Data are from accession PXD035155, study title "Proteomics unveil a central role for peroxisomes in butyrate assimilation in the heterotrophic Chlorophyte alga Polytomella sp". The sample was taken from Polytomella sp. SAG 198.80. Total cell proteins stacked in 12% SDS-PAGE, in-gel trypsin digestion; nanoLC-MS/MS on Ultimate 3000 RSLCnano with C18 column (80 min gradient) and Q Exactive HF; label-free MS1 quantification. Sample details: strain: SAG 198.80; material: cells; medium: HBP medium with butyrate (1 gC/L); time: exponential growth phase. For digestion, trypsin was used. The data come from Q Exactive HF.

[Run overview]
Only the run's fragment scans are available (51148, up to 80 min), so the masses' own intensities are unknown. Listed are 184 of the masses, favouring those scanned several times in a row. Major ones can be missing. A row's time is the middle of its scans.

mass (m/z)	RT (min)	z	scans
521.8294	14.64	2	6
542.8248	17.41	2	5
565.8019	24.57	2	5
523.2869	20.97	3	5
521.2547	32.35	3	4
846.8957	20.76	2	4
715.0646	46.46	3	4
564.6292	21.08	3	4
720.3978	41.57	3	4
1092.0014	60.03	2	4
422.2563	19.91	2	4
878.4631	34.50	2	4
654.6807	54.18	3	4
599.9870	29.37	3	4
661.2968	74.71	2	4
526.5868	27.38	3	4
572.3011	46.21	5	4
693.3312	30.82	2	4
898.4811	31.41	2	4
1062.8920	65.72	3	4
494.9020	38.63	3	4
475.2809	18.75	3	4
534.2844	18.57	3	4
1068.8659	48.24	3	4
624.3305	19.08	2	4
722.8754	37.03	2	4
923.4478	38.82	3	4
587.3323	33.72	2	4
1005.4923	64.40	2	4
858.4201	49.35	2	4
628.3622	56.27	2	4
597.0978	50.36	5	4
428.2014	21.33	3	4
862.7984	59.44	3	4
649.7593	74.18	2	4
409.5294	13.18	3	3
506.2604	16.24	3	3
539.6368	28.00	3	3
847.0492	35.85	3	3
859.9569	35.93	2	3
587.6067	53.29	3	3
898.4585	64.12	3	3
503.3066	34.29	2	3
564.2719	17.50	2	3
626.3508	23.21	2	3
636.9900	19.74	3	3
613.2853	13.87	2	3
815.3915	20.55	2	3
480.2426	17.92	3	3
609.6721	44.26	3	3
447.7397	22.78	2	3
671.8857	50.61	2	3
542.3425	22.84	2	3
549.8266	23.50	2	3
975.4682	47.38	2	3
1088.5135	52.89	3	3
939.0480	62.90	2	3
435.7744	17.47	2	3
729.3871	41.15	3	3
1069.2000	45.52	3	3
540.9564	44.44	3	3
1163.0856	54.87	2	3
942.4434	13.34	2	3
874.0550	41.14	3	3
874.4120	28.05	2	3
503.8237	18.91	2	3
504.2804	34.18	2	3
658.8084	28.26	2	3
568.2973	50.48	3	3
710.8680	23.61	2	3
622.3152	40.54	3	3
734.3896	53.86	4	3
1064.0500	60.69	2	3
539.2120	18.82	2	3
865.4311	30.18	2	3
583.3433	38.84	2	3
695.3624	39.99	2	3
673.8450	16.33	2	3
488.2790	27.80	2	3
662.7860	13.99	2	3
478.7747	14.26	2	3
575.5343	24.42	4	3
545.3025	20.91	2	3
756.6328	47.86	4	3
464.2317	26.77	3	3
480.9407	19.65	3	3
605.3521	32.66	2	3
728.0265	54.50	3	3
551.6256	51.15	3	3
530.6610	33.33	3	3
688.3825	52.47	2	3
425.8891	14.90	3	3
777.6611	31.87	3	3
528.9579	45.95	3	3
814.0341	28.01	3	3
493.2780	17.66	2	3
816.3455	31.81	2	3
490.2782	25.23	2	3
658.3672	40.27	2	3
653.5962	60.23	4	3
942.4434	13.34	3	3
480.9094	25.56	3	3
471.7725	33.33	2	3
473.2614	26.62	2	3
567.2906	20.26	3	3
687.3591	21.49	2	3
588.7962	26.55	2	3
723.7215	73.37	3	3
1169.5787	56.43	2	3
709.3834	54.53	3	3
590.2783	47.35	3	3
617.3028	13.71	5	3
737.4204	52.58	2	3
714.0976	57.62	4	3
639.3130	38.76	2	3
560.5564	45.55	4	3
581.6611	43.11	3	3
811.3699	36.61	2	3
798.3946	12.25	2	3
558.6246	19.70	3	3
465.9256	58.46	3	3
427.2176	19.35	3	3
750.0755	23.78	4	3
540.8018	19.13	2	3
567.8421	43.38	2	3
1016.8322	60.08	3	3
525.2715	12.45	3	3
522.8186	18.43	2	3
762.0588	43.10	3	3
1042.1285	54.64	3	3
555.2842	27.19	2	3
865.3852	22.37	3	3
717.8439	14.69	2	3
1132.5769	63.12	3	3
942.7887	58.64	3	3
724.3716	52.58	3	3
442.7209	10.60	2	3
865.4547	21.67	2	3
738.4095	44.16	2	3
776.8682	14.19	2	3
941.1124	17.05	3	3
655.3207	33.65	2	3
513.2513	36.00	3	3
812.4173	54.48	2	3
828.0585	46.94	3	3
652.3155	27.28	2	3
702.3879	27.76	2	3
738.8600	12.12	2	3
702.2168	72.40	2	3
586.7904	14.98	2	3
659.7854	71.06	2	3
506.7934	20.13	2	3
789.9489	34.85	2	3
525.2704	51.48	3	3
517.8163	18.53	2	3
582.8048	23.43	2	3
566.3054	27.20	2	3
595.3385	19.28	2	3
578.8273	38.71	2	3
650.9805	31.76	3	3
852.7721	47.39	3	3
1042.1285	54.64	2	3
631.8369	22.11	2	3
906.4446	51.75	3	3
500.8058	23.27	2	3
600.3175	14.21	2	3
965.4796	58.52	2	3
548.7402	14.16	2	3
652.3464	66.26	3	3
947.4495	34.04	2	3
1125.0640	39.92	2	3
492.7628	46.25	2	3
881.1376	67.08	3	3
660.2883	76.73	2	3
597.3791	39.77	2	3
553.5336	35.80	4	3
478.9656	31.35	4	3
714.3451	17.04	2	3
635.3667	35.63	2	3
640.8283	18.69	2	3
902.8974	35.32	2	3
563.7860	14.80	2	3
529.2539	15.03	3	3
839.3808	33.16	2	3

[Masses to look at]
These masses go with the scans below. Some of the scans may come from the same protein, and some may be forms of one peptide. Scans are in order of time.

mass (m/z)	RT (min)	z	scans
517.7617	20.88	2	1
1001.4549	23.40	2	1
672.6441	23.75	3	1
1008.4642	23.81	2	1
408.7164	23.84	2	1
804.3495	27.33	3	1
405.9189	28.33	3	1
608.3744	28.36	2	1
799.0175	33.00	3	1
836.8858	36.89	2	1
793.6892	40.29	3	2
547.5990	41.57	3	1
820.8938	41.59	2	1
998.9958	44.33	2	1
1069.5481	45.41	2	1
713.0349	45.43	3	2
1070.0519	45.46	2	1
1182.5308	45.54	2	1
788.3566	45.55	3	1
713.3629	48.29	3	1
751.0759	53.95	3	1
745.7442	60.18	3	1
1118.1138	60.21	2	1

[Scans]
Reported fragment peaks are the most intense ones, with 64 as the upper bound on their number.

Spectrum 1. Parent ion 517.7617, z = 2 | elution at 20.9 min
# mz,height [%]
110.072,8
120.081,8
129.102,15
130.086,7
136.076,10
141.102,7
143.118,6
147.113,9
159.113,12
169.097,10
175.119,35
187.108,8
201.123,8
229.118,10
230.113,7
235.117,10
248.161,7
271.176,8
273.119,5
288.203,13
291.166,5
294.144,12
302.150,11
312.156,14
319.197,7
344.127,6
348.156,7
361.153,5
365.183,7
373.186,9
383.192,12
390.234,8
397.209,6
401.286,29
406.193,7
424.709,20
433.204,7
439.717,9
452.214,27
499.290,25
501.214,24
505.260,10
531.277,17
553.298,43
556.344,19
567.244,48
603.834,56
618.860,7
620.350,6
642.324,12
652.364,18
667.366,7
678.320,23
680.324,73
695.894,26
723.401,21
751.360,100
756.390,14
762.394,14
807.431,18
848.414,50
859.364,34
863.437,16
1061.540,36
Peak annotations: 147.113 = y1; 365.183 = y2; 452.214 = y3; 567.244 = y4; 680.324 = y5; 751.360 = y6; 848.414 = y7; 424.709 = y7++; 187.108 = b2; 129.102 = y1-H2O; 130.086 = y1-NH3; 348.156 = y2-NH3; 169.097 = b2-H2O; 159.113 = a2; 397.209 = PAID internal
Leading candidate: SVPAIDSW(diox)K (probable, 90%)
From: Phosphoserine aminotransferase (PPAR00522_LOCUS22059, A0A7S0VRF6, Polytomella parva)

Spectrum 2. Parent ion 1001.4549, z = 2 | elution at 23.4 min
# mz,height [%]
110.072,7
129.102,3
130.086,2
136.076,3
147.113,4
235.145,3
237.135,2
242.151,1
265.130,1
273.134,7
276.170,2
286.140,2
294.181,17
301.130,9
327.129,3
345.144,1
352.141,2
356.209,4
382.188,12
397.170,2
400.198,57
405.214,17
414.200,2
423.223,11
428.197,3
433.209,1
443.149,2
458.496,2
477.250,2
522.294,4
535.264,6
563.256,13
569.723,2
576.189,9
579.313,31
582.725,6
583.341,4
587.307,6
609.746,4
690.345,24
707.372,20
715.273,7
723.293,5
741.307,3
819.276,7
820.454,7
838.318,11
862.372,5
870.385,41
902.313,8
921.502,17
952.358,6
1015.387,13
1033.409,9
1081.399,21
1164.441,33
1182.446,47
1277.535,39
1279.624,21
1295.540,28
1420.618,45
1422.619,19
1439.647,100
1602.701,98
Peak annotations: 147.113 = y1; 294.181 = y2; 423.223 = y3; 522.294 = y4; 579.313 = y5; 707.372 = y6; 820.454 = y7; 921.502 = y8; 1279.624 = y11; 1439.647 = y12; 1602.701 = y13; 870.385 = y14++; 400.198 = b3; 563.256 = b4; 723.293 = b5; 838.318 = b6; 952.358 = b7; 1081.399 = b8; 1182.446 = b9; 1295.540 = b10; 129.102 = y1-H2O; 130.086 = y1-NH3; 276.170 = y2-H2O; 405.214 = y3-H2O; 690.345 = y6-NH3; 1422.619 = y12-NH3; 382.188 = b3-H2O; 1164.441 = b9-H2O; 582.725 = b9-H2O++; 1277.535 = b10-H2O; 235.145 = a2; 535.264 = a4; 237.135 = VH internal; 242.151 = IQ internal; 273.134 = HY-CO internal; 286.140 = GVE internal; 301.130 = HY internal; 414.200 = QGVE internal; 433.209 = GVEF internal; 576.189 = HYC(cam)D internal; 110.072 = immonium H; 136.076 = immonium Y
Leading candidate: YVHYC(cam)DNETIQGVEFK (confident, 99%)
From: Phosphoserine aminotransferase (PPAR00522_LOCUS22059, A0A7S0VRF6, Polytomella parva)

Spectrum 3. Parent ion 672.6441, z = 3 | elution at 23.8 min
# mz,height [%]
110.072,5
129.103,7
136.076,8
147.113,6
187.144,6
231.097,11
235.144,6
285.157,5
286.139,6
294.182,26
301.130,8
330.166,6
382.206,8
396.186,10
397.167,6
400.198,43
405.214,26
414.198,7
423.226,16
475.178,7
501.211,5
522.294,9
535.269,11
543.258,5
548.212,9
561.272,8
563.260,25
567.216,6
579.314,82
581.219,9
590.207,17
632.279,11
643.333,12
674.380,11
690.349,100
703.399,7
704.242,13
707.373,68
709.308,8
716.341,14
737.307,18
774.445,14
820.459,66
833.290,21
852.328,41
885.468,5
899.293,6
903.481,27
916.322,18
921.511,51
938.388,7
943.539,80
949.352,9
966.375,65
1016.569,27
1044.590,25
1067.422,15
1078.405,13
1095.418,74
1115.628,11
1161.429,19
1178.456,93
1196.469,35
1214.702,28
Against scan 2, the neutral mass is about 14.02 Da heavier. The peaks in common include that scan's y1, y2, y3, y4, y5, y6, y7 and y8. Moved by the same mass: that scan's b5 to 737.307, b6 to 852.328, b7 to 966.375, b8 to 1095.418, b9 to 1196.469.
Peak annotations: 147.113 = y1; 294.182 = y2; 423.226 = y3; 522.294 = y4; 579.314 = y5; 707.373 = y6; 820.459 = y7; 921.511 = y8; 400.198 = b3; 563.260 = b4; 737.307 = b5; 852.328 = b6; 966.375 = b7; 1095.418 = b8; 548.212 = b8++; 1196.469 = b9; 129.103 = y1-H2O; 405.214 = y3-H2O; 690.349 = y6-NH3; 949.352 = b7-NH3; 475.178 = b7-NH3++; 1078.405 = b8-NH3; 1178.456 = b9-H2O; 235.144 = a2; 535.269 = a4; 709.308 = a5; 938.388 = a7; 1067.422 = a8; 231.097 = ET internal; 285.157 = QGV internal; 286.139 = GVE internal; 301.130 = HY internal; 414.198 = QGVE internal; 590.207 = HYC(pam)D internal; 110.072 = immonium H; 136.076 = immonium Y
Leading candidate: YVHYC(pam)DNETIQGVEFK (probable, 90%)
From: Phosphoserine aminotransferase (PPAR00522_LOCUS22059, A0A7S0VRF6, Polytomella parva)

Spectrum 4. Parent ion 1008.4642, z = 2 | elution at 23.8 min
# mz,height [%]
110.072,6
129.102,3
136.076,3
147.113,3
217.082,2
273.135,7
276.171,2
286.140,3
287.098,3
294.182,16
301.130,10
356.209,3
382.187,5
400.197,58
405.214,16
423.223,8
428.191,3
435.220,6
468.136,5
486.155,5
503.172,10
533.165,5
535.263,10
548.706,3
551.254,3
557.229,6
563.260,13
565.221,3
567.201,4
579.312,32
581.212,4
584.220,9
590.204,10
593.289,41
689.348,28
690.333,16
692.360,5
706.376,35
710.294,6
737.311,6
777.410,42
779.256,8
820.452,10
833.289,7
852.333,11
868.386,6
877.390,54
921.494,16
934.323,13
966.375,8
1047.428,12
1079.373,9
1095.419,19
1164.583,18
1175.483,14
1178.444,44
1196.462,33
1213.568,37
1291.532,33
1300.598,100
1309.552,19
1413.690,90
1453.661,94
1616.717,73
The same neutral mass as scan 3, in a different charge state and at about the same time. Shared peaks include that scan's b8, b9, y1, y2, y3, y5, y7 and y8.
Peak annotations: 147.113 = y1; 294.182 = y2; 423.223 = y3; 579.312 = y5; 820.452 = y7; 921.494 = y8; 1164.583 = y10; 1453.661 = y12; 1616.717 = y13; 877.390 = y14++; 400.197 = b3; 563.260 = b4; 737.311 = b5; 852.333 = b6; 966.375 = b7; 1095.419 = b8; 1196.462 = b9; 1309.552 = b10; 129.102 = y1-H2O; 276.171 = y2-H2O; 405.214 = y3-H2O; 868.386 = y14-H2O++; 382.187 = b3-H2O; 1178.444 = b9-H2O; 1291.532 = b10-H2O; 710.294 = b11-H2O++; 535.263 = a4; 273.135 = HY-CO internal; 286.140 = GVE internal; 301.130 = HY internal; 533.165 = C(pam)DNE internal; 590.204 = HYC(pam)D internal; 110.072 = immonium H; 136.076 = immonium Y
Leading candidate: YVHYC(pam)DNETIQGVEFK (probable, 90%)
From: Phosphoserine aminotransferase (PPAR00522_LOCUS22059, A0A7S0VRF6, Polytomella parva)

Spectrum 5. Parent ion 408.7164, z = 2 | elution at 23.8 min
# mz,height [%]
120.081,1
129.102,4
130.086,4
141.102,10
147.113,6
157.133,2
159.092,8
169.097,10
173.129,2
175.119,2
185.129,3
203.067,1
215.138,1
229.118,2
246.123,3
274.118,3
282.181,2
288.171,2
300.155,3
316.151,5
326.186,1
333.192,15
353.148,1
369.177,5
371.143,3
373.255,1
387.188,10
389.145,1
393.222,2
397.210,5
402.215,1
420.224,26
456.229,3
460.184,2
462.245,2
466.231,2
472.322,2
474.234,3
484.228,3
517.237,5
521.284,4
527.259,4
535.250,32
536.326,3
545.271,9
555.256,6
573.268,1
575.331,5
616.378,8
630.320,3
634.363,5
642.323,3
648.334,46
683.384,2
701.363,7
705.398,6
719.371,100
Peak annotations: 147.113 = y1; 333.192 = y2; 420.224 = y3; 535.250 = y4; 648.334 = y5; 719.371 = y6; 169.097 = b2; 282.181 = b3; 397.210 = b4; 129.102 = y1-H2O; 130.086 = y1-NH3; 402.215 = y3-H2O; 517.237 = y4-H2O; 630.320 = y5-H2O; 701.363 = y6-H2O; 466.231 = b5-H2O; 141.102 = a2; 157.133 = AI-CO internal; 185.129 = AI internal; 203.067 = DS internal; 229.118 = ID internal; 246.123 = SW-CO internal; 274.118 = SW internal; 300.155 = AID internal; 316.151 = IDS internal; 387.188 = AIDS internal; 389.145 = DSW internal; 159.092 = immonium W
Leading candidate: PAIDSWK (confident, 99%)
From: Phosphoserine aminotransferase (PPAR00522_LOCUS22059, A0A7S0VRF6, Polytomella parva)

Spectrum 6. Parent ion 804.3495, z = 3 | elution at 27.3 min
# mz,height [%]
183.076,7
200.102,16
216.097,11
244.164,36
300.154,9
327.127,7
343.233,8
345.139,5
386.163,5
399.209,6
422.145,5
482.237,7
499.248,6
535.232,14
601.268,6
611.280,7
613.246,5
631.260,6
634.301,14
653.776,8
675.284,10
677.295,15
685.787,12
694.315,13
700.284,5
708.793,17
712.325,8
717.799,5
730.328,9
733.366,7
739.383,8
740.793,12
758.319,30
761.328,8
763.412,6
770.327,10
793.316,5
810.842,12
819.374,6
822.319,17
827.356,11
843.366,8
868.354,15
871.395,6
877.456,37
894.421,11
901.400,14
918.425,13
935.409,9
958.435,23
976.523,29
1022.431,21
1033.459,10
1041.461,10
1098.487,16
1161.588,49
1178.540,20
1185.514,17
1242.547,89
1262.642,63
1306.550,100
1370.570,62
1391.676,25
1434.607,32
Peak annotations: 399.209 = y3; 822.319 = y6; 935.409 = y7; 1022.431 = y8; 685.787 = y12++; 200.102 = b2; 386.163 = b4; 499.248 = b5; 1306.550 = y12-CH4SO; 653.776 = y12-CH4SO++; 1434.607 = y13-CH4SO; 740.793 = y13-H2O++; 183.076 = b2-NH3
Leading candidate: AQADLIDWQGSGM(ox)SIMEM(diox)SHR (unlikely, 25%); AQADLIDWQGSGM(ox)SIM(diox)EMSHR (unlikely, 15%); something unlisted (possible, 60%)
The site of the modification is ambiguous.
From: Phosphoserine aminotransferase (PPAR00522_LOCUS22059, A0A7S0VRF6, Polytomella parva), if the peptide is right

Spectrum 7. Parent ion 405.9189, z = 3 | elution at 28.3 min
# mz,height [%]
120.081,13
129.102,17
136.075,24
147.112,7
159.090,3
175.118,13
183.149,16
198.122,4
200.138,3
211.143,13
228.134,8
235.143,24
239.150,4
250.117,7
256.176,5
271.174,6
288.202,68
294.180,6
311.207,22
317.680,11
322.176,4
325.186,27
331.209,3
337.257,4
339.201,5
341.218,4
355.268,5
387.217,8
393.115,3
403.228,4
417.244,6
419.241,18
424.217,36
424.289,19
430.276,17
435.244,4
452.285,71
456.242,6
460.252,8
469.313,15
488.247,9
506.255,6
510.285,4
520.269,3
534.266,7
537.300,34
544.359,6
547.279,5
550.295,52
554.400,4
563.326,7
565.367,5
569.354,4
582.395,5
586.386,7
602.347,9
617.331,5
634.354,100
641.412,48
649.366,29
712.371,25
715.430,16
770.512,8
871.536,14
Peak annotations: 147.112 = y1; 424.217 = y3; 537.300 = y4; 634.354 = y5; 317.680 = y5++; 355.268 = b3; 469.313 = b4; 582.395 = b5; 129.102 = y1-H2O; 520.269 = y4-NH3; 617.331 = y5-NH3; 337.257 = b3-H2O; 452.285 = b4-NH3; 565.367 = b5-NH3; 554.400 = a5; 325.186 = NIP internal; 341.218 = LLN internal; 488.247 = PLNY internal; 136.075 = immonium Y
Leading candidate: KLLNIPLNYK (confident, 99%)
From: Phosphoserine aminotransferase (PPAR00522_LOCUS22059, A0A7S0VRF6, Polytomella parva)

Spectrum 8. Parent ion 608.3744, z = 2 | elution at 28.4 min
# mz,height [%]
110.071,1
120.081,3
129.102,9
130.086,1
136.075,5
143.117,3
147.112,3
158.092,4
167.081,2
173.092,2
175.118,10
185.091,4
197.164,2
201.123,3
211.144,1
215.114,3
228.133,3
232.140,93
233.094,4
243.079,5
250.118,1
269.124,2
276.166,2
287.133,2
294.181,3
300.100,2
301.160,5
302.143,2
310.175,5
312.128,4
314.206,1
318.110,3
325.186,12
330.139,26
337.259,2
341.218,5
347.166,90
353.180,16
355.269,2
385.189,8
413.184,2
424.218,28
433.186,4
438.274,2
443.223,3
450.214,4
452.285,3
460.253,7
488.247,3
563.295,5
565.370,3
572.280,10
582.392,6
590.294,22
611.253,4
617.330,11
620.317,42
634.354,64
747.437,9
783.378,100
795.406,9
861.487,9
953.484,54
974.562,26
The same neutral mass as scan 7, at another charge and at about the same time. Shared peaks include that scan's b3, b5, y1, y3 and y5.
Peak annotations: 147.112 = y1; 310.175 = y2; 424.218 = y3; 634.354 = y5; 747.437 = y6; 861.487 = y7; 974.562 = y8; 355.269 = b3; 582.392 = b5; 129.102 = y1-H2O; 130.086 = y1-NH3; 617.330 = y5-NH3; 337.259 = b3-H2O; 452.285 = b4-NH3; 565.370 = b5-NH3; 325.186 = NIP internal; 341.218 = LLN internal; 488.247 = PLNY internal; 136.075 = immonium Y
Leading candidate: KLLNIPLNYK (confident, 99%)
From: Phosphoserine aminotransferase (PPAR00522_LOCUS22059, A0A7S0VRF6, Polytomella parva)

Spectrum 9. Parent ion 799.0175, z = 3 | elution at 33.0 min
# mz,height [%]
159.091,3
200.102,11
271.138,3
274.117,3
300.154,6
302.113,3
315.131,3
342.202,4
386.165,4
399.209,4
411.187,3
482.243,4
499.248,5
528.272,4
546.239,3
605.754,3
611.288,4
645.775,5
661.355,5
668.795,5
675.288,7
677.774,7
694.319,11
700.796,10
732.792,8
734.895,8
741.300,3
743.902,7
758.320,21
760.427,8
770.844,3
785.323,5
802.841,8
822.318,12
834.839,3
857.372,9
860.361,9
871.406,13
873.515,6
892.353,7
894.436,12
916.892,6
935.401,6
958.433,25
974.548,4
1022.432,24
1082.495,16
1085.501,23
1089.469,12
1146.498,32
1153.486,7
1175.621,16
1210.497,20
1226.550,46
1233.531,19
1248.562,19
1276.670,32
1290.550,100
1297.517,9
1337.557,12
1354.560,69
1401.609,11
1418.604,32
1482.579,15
Peak annotations: 399.209 = y3; 546.239 = y4; 675.288 = y5; 822.318 = y6; 935.401 = y7; 1022.432 = y8; 1153.486 = y9; 1210.497 = y10; 605.754 = y10++; 1297.517 = y11; 1354.560 = y12; 677.774 = y12++; 1482.579 = y13; 834.839 = y14++; 892.353 = y15++; 200.102 = b2; 271.138 = b3; 386.165 = b4; 499.248 = b5; 482.243 = y4-CH4SO; 611.288 = y5-CH4SO; 758.320 = y6-CH4SO; 871.406 = y7-CH4SO; 958.433 = y8-CH4SO; 1146.498 = y10-CH4SO; 1233.531 = y11-CH4SO; 1290.550 = y12-CH4SO; 645.775 = y12-CH4SO++; 1418.604 = y13-CH4SO; 732.792 = y13-H2O++; 802.841 = y14-CH4SO++; 860.361 = y15-CH4SO++; 1089.469 = y19-H2O++; 300.154 = ADL internal; 315.131 = QAD internal; 342.202 = DLI internal; 159.091 = immonium W
Leading candidate: AQADLIDWQGSGMSIM(ox)EM(ox)SHR (confident, 99%)
From: Phosphoserine aminotransferase (PPAR00522_LOCUS22059, A0A7S0VRF6, Polytomella parva)

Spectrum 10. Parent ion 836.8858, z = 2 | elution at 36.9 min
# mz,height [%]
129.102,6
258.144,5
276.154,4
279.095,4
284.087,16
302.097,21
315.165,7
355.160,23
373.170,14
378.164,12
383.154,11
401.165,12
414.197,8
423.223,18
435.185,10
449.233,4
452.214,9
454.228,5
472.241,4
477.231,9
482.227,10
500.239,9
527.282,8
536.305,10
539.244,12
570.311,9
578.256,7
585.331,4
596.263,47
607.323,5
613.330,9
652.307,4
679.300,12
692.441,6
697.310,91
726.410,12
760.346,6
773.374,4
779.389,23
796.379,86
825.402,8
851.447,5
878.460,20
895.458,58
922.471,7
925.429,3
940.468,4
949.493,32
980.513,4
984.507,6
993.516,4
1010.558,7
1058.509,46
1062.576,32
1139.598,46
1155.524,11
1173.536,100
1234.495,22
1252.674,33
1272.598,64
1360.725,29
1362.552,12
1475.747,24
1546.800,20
Peak annotations: 452.214 = y3; 539.244 = y4; 596.263 = y5; 697.310 = y6; 796.379 = y7; 1058.509 = y9; 1173.536 = y10; 1272.598 = y11; 302.097 = b3; 401.165 = b4; 129.102 = y1-H2O; 435.185 = y3-NH3; 578.256 = y5-H2O; 679.300 = y6-H2O; 1155.524 = y10-H2O; 284.087 = b3-H2O; 383.154 = b4-H2O; 482.227 = b5-H2O; 373.170 = a4; 258.144 = VTG internal; 279.095 = DY internal; 378.164 = VDY internal; 477.231 = VVDY internal
Leading candidate: EGDVVDYVVTGSW(diox)SK (probable, 90%)
From: Phosphoserine aminotransferase (PPAR00522_LOCUS22059, A0A7S0VRF6, Polytomella parva)

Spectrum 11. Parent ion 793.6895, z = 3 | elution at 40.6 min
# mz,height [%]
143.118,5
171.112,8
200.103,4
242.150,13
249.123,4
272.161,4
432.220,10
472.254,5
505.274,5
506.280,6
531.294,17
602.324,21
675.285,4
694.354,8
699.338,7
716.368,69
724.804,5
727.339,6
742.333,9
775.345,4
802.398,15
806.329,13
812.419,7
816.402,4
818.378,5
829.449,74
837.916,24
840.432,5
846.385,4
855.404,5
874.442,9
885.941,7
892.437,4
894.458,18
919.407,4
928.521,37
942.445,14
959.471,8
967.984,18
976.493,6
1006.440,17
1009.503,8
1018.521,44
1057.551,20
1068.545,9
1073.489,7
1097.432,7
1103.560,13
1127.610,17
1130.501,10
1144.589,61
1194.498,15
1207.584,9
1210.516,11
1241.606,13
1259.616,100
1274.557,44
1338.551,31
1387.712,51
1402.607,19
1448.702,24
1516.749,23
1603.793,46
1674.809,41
Compared with scan 9, this peptide measures about 15.98 Da lighter. The peaks in common include that scan's b2 and y5. Moved by the same mass: that scan's y6 to 806.329, y7 to 919.407, y8 to 1006.440, y10 to 1194.498, y12 to 1338.551.
Peak annotations: 675.285 = y5; 806.329 = y6; 919.407 = y7; 1006.440 = y8; 1194.498 = y10; 1338.551 = y12; 200.103 = b2; 855.404 = y7-CH4SO; 942.445 = y8-CH4SO; 1130.501 = y10-CH4SO; 1274.557 = y12-CH4SO; 1402.607 = y13-CH4SO; 724.804 = y13-H2O++
Leading candidate: AQADLIDWQGSGMSIMEM(ox)SHR (likely, 70%); AQADLIDWQGSGMSIM(ox)EMSHR (unlikely, 15%)
The site of the modification is ambiguous.
From: Phosphoserine aminotransferase (PPAR00522_LOCUS22059, A0A7S0VRF6, Polytomella parva)

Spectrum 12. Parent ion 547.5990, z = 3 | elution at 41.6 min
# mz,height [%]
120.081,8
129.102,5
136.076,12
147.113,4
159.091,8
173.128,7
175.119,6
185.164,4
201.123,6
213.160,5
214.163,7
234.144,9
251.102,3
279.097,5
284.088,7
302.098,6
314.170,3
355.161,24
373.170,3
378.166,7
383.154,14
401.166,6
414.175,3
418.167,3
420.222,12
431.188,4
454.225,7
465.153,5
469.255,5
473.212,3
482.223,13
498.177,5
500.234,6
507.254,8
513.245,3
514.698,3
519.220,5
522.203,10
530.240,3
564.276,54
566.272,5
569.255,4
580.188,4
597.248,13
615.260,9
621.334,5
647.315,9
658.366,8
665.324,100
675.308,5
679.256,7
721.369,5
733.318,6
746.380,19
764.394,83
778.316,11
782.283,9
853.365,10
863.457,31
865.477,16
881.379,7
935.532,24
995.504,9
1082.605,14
Against scan 10, this peptide measures about 31.98 Da lighter. Recurring here: that scan's b3 and b4. Moved by the same mass: that scan's y3 to 420.222, y4 to 507.254, y5 to 564.276, y6 to 665.324, y7 to 764.394.
Peak annotations: 147.113 = y1; 234.144 = y2; 420.222 = y3; 507.254 = y4; 564.276 = y5; 665.324 = y6; 764.394 = y7; 863.457 = y8; 302.098 = b3; 401.166 = b4; 500.234 = b5; 615.260 = b6; 129.102 = y1-H2O; 647.315 = y6-H2O; 746.380 = y7-H2O; 284.088 = b3-H2O; 383.154 = b4-H2O; 482.223 = b5-H2O; 597.248 = b6-H2O; 373.170 = a4; 173.128 = VT-CO internal; 201.123 = VT internal; 251.102 = DY-CO internal; 279.097 = DY internal; 314.170 = DVV internal; 378.166 = VDY internal; 136.076 = immonium Y; 159.091 = immonium W
Leading candidate: EGDVVDYVVTGSWSK (confident, 99%)
From: Phosphoserine aminotransferase (PPAR00522_LOCUS22059, A0A7S0VRF6, Polytomella parva)

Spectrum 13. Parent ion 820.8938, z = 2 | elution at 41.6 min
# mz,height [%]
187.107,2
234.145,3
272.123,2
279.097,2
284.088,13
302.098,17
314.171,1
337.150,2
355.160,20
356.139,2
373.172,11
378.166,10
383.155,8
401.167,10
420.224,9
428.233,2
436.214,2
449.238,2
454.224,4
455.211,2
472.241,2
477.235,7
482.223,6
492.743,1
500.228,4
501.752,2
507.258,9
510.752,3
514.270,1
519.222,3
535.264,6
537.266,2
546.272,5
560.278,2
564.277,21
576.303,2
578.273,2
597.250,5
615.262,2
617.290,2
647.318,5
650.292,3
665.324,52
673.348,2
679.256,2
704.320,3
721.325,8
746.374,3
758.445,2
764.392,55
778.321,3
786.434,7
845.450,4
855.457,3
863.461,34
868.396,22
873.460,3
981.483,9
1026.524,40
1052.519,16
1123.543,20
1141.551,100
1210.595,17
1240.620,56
Same neutral mass as scan 12, in a different charge state and at about the same time. Shared peaks include scan 12's b6, y2, y3, y4, y5, y6, y7 and y8.
Peak annotations: 234.145 = y2; 420.224 = y3; 507.258 = y4; 564.277 = y5; 665.324 = y6; 764.392 = y7; 863.461 = y8; 1026.524 = y9; 1141.551 = y10; 1240.620 = y11; 302.098 = b3; 401.167 = b4; 615.262 = b6; 778.321 = b7; 546.272 = y5-H2O; 647.318 = y6-H2O; 845.450 = y8-H2O; 1123.543 = y10-H2O; 284.088 = b3-H2O; 383.155 = b4-H2O; 482.223 = b5-H2O; 597.250 = b6-H2O; 373.172 = a4; 272.123 = GDV internal; 279.097 = DY internal; 314.171 = DVV internal; 378.166 = VDY internal; 477.235 = VVDY internal
Leading candidate: EGDVVDYVVTGSWSK (confident, 99%)
From: Phosphoserine aminotransferase (PPAR00522_LOCUS22059, A0A7S0VRF6, Polytomella parva)

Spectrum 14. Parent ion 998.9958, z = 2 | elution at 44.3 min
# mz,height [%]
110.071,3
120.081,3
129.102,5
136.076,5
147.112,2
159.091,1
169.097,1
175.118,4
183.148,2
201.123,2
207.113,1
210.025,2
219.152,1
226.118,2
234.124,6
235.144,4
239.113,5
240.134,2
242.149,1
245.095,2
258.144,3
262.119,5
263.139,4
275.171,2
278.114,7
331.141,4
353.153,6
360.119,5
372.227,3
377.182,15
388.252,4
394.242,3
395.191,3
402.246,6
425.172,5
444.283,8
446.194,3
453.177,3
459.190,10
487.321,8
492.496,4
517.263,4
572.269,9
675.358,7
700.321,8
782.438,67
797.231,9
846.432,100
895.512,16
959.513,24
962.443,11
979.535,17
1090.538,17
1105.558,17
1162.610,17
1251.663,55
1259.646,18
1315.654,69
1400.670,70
Peak annotations: 147.112 = y1; 275.171 = y2; 388.252 = y3; 487.321 = y4; 846.432 = y7; 959.513 = y8; 1090.538 = y9; 1315.654 = y12; 263.139 = b2; 377.182 = b3; 129.102 = y1-H2O; 258.144 = y2-NH3; 782.438 = y7-CH4SO; 1251.663 = y12-CH4SO; 235.144 = a2; 226.118 = AGP internal; 360.119 = PM(ox)D internal; 459.190 = PM(ox)DV internal; 572.269 = PM(ox)DVL internal; 120.081 = immonium F; 136.076 = immonium Y
Leading candidate: VYNFSAGPAMLPM(ox)DVLQK (confident, 99%)
From: Phosphoserine aminotransferase (PPAR00522_LOCUS22059, A0A7S0VRF6, Polytomella parva)

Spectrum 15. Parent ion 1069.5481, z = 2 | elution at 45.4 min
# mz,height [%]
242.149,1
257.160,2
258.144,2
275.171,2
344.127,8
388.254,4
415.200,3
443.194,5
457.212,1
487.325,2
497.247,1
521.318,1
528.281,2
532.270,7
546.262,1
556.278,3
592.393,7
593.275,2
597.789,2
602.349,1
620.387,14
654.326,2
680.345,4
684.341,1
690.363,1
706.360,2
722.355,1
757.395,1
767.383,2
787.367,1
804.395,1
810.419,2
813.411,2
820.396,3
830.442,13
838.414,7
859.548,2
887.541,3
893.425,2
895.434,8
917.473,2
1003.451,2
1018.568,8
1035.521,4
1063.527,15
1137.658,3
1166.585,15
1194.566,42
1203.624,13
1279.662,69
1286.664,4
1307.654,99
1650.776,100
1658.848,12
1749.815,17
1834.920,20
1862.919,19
Peak annotations: 275.171 = y2; 388.254 = y3; 487.325 = y4; 602.349 = y5; 830.442 = y7; 680.345 = b5; 767.383 = b6; 838.414 = b7; 895.434 = b8; 1063.527 = b10; 532.270 = b10++; 1194.566 = b11; 597.789 = b11++; 1307.654 = b12; 654.326 = b12++; 1650.776 = b15; 1749.815 = b16; 1862.919 = b17; 257.160 = y2-H2O; 258.144 = y2-NH3; 813.411 = y7-NH3; 820.396 = b7-H2O; 810.419 = a7; 1279.662 = a12; 1834.920 = a17; 242.149 = LQ internal; 344.127 = PMD internal; 443.194 = PMDV internal; 457.212 = LPMD internal; 556.278 = PMDVL internal; 684.341 = PMDVLQ internal
Leading candidate: RVYNFSAGPAMLPMDVLQK isolated at M+1 (confident, 99%)
From: Phosphoserine aminotransferase (PPAR00522_LOCUS22059, A0A7S0VRF6, Polytomella parva)

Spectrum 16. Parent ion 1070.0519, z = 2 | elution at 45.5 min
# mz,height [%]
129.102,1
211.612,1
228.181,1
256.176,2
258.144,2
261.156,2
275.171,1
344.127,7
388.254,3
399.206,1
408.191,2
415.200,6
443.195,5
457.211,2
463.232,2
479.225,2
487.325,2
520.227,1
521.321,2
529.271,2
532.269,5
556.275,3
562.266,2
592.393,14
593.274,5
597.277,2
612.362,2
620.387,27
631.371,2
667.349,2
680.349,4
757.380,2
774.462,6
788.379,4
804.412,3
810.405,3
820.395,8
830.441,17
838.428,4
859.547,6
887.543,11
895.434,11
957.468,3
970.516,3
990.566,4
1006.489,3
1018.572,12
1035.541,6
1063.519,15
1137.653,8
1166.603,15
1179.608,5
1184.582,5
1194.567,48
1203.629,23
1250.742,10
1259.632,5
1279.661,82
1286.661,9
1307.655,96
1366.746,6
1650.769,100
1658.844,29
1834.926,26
Peak annotations: 275.171 = y2; 388.254 = y3; 487.325 = y4; 830.441 = y7; 256.176 = b2; 680.349 = b5; 838.428 = b7; 895.434 = b8; 1063.519 = b10; 532.269 = b10++; 1194.567 = b11; 1307.655 = b12; 1650.769 = b15; 129.102 = y1-H2O; 258.144 = y2-NH3; 529.271 = y9-NH3++; 228.181 = a2; 1279.661 = a12; 344.127 = PMD internal; 443.195 = PMDV internal; 457.211 = LPMD internal; 556.275 = PMDVL internal
Leading candidate: RVYNFSAGPAMLPMDVLQK isolated at M+2 (confident, 99%)
From: Phosphoserine aminotransferase (PPAR00522_LOCUS22059, A0A7S0VRF6, Polytomella parva)

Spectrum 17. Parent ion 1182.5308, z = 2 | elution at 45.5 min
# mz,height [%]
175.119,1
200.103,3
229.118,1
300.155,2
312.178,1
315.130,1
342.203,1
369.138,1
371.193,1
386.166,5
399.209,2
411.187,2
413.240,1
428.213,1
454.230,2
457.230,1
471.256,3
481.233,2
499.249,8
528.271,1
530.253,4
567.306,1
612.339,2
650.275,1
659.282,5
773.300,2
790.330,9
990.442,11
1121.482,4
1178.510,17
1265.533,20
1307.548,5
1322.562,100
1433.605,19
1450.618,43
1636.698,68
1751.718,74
Peak annotations: 175.119 = y1; 312.178 = y2; 399.209 = y3; 530.253 = y4; 659.282 = y5; 790.330 = y6; 990.442 = y8; 1121.482 = y9; 1178.510 = y10; 1265.533 = y11; 1322.562 = y12; 1450.618 = y13; 1636.698 = y14; 1751.718 = y15; 200.103 = b2; 386.166 = b4; 499.249 = b5; 612.339 = b6; 773.300 = y6-NH3; 1433.605 = y13-NH3; 369.138 = b4-NH3; 481.233 = b5-H2O; 471.256 = a5; 229.118 = DL internal; 300.155 = ADL internal; 315.130 = QAD internal; 342.203 = DLI internal; 413.240 = ADLI internal; 428.213 = QADL internal; 457.230 = DLID internal
Leading candidate: AQADLIDWQGSGMSIMEMSHR isolated at M+1 (confident, 99%)
From: Phosphoserine aminotransferase (PPAR00522_LOCUS22059, A0A7S0VRF6, Polytomella parva)

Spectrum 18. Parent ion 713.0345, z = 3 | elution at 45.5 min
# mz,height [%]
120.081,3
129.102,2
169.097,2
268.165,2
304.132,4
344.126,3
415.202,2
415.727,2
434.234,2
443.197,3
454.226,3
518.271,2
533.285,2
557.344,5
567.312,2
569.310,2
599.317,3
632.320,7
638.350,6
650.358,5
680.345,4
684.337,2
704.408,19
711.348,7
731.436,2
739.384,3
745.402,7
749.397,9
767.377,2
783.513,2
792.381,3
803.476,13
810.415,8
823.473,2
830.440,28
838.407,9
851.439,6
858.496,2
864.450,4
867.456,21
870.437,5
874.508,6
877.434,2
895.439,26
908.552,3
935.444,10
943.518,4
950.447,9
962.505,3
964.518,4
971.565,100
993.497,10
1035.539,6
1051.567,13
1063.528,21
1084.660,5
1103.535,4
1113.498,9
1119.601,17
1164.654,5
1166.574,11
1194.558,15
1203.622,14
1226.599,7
Peak annotations: 830.440 = y7; 415.727 = y7++; 943.518 = y8; 533.285 = b4; 680.345 = b5; 767.377 = b6; 838.407 = b7; 895.439 = b8; 1063.528 = b10; 1194.558 = b11; 129.102 = y1-H2O; 120.081 = b2-NH3++; 877.434 = b8-H2O; 739.384 = a6; 1166.574 = a11; 344.126 = PMD internal; 684.337 = PMDVLQ internal
Leading candidate: RVYNFSAGPAMLPMDVLQK (probable, 90%)
From: Phosphoserine aminotransferase (PPAR00522_LOCUS22059, A0A7S0VRF6, Polytomella parva)
Apparently also in the isolation window: ATDKPFQM(ox)PIEDVFSIAGR (3+), giving 650.358 = y6; 864.450 = y8; 993.497 = y9; 1203.622 = y11

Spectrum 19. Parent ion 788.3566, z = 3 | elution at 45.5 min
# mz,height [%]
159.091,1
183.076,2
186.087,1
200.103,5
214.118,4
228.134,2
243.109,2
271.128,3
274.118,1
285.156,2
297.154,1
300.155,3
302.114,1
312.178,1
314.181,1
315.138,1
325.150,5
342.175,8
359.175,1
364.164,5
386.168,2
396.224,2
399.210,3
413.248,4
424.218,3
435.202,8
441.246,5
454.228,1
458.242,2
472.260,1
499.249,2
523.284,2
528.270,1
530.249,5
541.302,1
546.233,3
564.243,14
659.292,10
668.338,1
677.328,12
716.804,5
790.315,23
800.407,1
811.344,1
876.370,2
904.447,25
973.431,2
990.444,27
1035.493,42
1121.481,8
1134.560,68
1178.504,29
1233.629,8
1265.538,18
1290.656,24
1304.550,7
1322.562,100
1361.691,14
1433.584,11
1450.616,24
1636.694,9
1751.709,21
Against scan 9, the neutral mass is about 31.98 Da lighter. The peaks in common include that scan's b2, b4, b5 and y3. Shifted by that mass: that scan's y8 to 990.444, y9 to 1121.481, y10 to 1178.504, y11 to 1265.538, y12 to 1322.562.
Peak annotations: 312.178 = y2; 399.210 = y3; 530.249 = y4; 659.292 = y5; 990.444 = y8; 1121.481 = y9; 1178.504 = y10; 1265.538 = y11; 1322.562 = y12; 1450.616 = y13; 1636.694 = y14; 1751.709 = y15; 876.370 = y15++; 200.103 = b2; 386.168 = b4; 499.249 = b5; 973.431 = y8-NH3; 1304.550 = y12-H2O; 1433.584 = y13-NH3; 716.804 = y13-H2O++; 183.076 = b2-NH3; 186.087 = QG internal; 274.118 = DW-CO internal; 300.155 = ADL internal; 302.114 = DW internal; 159.091 = immonium W
Leading candidate: AQADLIDWQGSGMSIMEMSHR (confident, 99%)
From: Phosphoserine aminotransferase (PPAR00522_LOCUS22059, A0A7S0VRF6, Polytomella parva)
Apparently also in the isolation window: VNAGVVMNLIEAC(cam)GK (2+), giving 214.118 = b2; 285.156 = b3; 342.175 = b4; 364.164 = y3; 435.202 = y4; 441.246 = b5; 564.243 = y5; 677.328 = y6; 904.447 = y8; 1035.493 = y9; 1134.560 = y10; 1233.629 = y11; 1290.656 = y12; 1361.691 = y13

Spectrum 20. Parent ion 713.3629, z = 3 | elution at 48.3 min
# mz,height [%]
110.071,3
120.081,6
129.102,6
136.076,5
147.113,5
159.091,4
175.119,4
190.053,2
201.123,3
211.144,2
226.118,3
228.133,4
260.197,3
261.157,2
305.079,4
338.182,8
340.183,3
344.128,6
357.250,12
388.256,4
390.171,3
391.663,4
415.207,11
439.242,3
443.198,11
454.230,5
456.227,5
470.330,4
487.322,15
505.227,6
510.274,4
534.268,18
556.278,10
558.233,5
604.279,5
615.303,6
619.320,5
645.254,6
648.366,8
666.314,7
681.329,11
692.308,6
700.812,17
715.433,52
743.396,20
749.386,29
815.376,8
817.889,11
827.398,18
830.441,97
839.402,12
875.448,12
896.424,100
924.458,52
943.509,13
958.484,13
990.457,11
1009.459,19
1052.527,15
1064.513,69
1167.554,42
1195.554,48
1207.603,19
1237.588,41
Compared with scan 18, this peptide measures about 0.99 Da heavier. The peaks in common include scan 18's y7. Shifted by that mass: scan 18's b4 to 534.268, b5 to 681.329, b7 to 839.402, b8 to 896.424, b10 to 1064.513.
Peak annotations: 147.113 = y1; 388.256 = y3; 487.322 = y4; 830.441 = y7; 534.268 = b4; 681.329 = b5; 839.402 = b7; 896.424 = b8; 1064.513 = b10; 1195.554 = b11; 129.102 = y1-H2O; 120.081 = b2-NH3++; 1167.554 = a11; 211.144 = LP internal; 226.118 = AGP internal; 344.128 = PMD internal; 443.198 = PMDV internal; 510.274 = PAMLP internal; 556.278 = PMDVL internal; 136.076 = immonium Y
Leading candidate: RVYN(deam)FSAGPAMLPMDVLQK (probable, 95%)
From: Phosphoserine aminotransferase (PPAR00522_LOCUS22059, A0A7S0VRF6, Polytomella parva)

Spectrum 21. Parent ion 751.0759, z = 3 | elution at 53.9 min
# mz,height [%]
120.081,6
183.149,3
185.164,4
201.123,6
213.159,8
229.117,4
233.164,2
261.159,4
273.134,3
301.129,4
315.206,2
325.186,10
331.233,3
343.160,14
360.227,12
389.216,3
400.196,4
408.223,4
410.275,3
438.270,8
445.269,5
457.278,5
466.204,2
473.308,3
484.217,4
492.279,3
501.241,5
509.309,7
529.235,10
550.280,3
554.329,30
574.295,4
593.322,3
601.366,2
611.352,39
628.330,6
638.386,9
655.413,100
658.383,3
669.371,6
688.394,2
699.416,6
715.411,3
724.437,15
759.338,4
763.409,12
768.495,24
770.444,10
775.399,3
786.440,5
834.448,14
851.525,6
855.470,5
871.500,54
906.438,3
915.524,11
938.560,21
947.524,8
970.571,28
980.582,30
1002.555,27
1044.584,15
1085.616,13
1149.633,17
Peak annotations: 331.233 = y3; 445.269 = y4; 655.413 = y6; 768.495 = y7; 915.524 = y8; 1002.555 = y9; 1149.633 = y10; 213.159 = b2; 360.227 = b3; 473.308 = b4; 601.366 = b5; 658.383 = b6; 715.411 = b7; 786.440 = b8; 201.123 = y2-NH3; 638.386 = y6-NH3; 851.525 = y8-CH4SO; 938.560 = y9-CH4SO; 855.470 = b9-H2O; 185.164 = a2; 325.186 = PLN internal; 389.216 = FLQ internal; 438.270 = IPLN internal; 509.309 = PLNLA internal; 120.081 = immonium F
Leading candidate: VLFLQGGASTQFSM(ox)IPLNLAK (confident, 99%)
From: Phosphoserine aminotransferase (PPAR00522_LOCUS22059, A0A7S0VRF6, Polytomella parva)

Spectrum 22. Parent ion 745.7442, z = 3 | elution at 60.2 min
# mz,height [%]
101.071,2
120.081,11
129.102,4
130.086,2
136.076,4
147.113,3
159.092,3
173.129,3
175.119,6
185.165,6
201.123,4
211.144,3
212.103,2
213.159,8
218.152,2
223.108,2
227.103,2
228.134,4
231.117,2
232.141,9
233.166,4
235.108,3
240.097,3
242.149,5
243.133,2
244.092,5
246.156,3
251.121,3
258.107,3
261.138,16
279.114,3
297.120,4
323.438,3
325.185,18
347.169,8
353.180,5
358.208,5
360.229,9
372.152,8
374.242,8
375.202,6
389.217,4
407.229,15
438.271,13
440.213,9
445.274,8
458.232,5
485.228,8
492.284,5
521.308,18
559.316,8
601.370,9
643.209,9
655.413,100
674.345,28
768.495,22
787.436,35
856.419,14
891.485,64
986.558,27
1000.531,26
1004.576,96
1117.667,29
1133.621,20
Compared with scan 21, this peptide measures about 16.00 Da lighter. Recurring here: that scan's b2, b3, b5, y4, y6 and y7. Moved by the same mass: scan 21's y9 to 986.558, y10 to 1133.621.
Peak annotations: 147.113 = y1; 218.152 = y2; 445.274 = y4; 655.413 = y6; 768.495 = y7; 986.558 = y9; 1133.621 = y10; 213.159 = b2; 360.229 = b3; 601.370 = b5; 129.102 = y1-H2O; 130.086 = y1-NH3; 201.123 = y2-NH3; 185.165 = a2; 325.185 = PLN internal; 374.242 = LFL internal; 389.217 = FLQ internal; 438.271 = IPLN internal; 101.071 = immonium Q; 120.081 = immonium F
Leading candidate: VLFLQGGASTQFSMIPLNLAK (confident, 99%)
From: Phosphoserine aminotransferase (PPAR00522_LOCUS22059, A0A7S0VRF6, Polytomella parva)

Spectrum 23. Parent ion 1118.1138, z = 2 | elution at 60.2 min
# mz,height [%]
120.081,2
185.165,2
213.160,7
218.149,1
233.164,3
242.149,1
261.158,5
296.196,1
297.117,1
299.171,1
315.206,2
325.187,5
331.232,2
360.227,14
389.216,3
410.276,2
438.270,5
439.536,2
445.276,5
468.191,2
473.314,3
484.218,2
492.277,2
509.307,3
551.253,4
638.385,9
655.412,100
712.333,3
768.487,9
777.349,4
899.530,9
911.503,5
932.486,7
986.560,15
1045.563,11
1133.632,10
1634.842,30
The same neutral mass as scan 22, at another charge and at about the same time. Recurring here: that scan's b2, b3, y2, y4, y6, y7, y9 and y10.
Peak annotations: 218.149 = y2; 331.232 = y3; 445.276 = y4; 655.412 = y6; 768.487 = y7; 899.530 = y8; 986.560 = y9; 1133.632 = y10; 1634.842 = y16; 213.160 = b2; 360.227 = b3; 473.314 = b4; 638.385 = y6-NH3; 185.165 = a2; 233.164 = LF-CO internal; 242.149 = LQ internal; 261.158 = LF internal; 299.171 = LQG internal; 325.187 = PLN internal; 389.216 = FLQ internal; 438.270 = IPLN internal; 509.307 = PLNLA internal; 120.081 = immonium F
Leading candidate: VLFLQGGASTQFSMIPLNLAK (confident, 99%)
From: Phosphoserine aminotransferase (PPAR00522_LOCUS22059, A0A7S0VRF6, Polytomella parva)

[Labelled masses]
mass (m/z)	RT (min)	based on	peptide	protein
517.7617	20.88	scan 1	SVPAIDSW(diox)K	Phosphoserine aminotransferase (A0A7S0VRF6)
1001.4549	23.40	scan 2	YVHYC(cam)DNETIQGVEFK	Phosphoserine aminotransferase (A0A7S0VRF6)
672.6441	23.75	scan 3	YVHYC(pam)DNETIQGVEFK	Phosphoserine aminotransferase (A0A7S0VRF6)
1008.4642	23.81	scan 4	YVHYC(pam)DNETIQGVEFK	Phosphoserine aminotransferase (A0A7S0VRF6)
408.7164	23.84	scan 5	PAIDSWK	Phosphoserine aminotransferase (A0A7S0VRF6)
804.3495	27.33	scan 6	AQADLIDWQGSGM(ox)SIMEM(diox)SHR (only a guess)	Phosphoserine aminotransferase (A0A7S0VRF6), if the peptide is right
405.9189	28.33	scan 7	KLLNIPLNYK	Phosphoserine aminotransferase (A0A7S0VRF6)
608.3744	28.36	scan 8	KLLNIPLNYK	Phosphoserine aminotransferase (A0A7S0VRF6)
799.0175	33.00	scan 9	AQADLIDWQGSGMSIM(ox)EM(ox)SHR	Phosphoserine aminotransferase (A0A7S0VRF6)
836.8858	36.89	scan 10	EGDVVDYVVTGSW(diox)SK	Phosphoserine aminotransferase (A0A7S0VRF6)
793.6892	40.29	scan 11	AQADLIDWQGSGMSIMEM(ox)SHR (site uncertain)	Phosphoserine aminotransferase (A0A7S0VRF6)
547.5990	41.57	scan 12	EGDVVDYVVTGSWSK	Phosphoserine aminotransferase (A0A7S0VRF6)
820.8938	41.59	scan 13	EGDVVDYVVTGSWSK	Phosphoserine aminotransferase (A0A7S0VRF6)
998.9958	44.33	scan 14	VYNFSAGPAMLPM(ox)DVLQK	Phosphoserine aminotransferase (A0A7S0VRF6)
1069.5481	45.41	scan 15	RVYNFSAGPAMLPMDVLQK isolated at M+1	Phosphoserine aminotransferase (A0A7S0VRF6)
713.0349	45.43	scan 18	RVYNFSAGPAMLPMDVLQK	Phosphoserine aminotransferase (A0A7S0VRF6)
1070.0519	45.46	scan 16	RVYNFSAGPAMLPMDVLQK isolated at M+2	Phosphoserine aminotransferase (A0A7S0VRF6)
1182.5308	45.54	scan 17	AQADLIDWQGSGMSIMEMSHR isolated at M+1	Phosphoserine aminotransferase (A0A7S0VRF6)
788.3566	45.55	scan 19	AQADLIDWQGSGMSIMEMSHR	Phosphoserine aminotransferase (A0A7S0VRF6)
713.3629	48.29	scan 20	RVYN(deam)FSAGPAMLPMDVLQK	Phosphoserine aminotransferase (A0A7S0VRF6)
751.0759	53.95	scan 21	VLFLQGGASTQFSM(ox)IPLNLAK	Phosphoserine aminotransferase (A0A7S0VRF6)
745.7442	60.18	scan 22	VLFLQGGASTQFSMIPLNLAK	Phosphoserine aminotransferase (A0A7S0VRF6)
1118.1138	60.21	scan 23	VLFLQGGASTQFSMIPLNLAK	Phosphoserine aminotransferase (A0A7S0VRF6)

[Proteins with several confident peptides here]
- Scans 1, 2, 3, 4, 5, 7, 8, 9, 10, 11, 12, 13, 14, 15, 16, 17, 18, 19, 20, 21, 22 and 23: 9 peptides of Phosphoserine aminotransferase (PPAR00522_LOCUS22059, A0A7S0VRF6, Polytomella parva). These scans cover residues 37-76, 93-138, 160-168 and 175-190 of its 392 residues. Scan 6 may belong here too.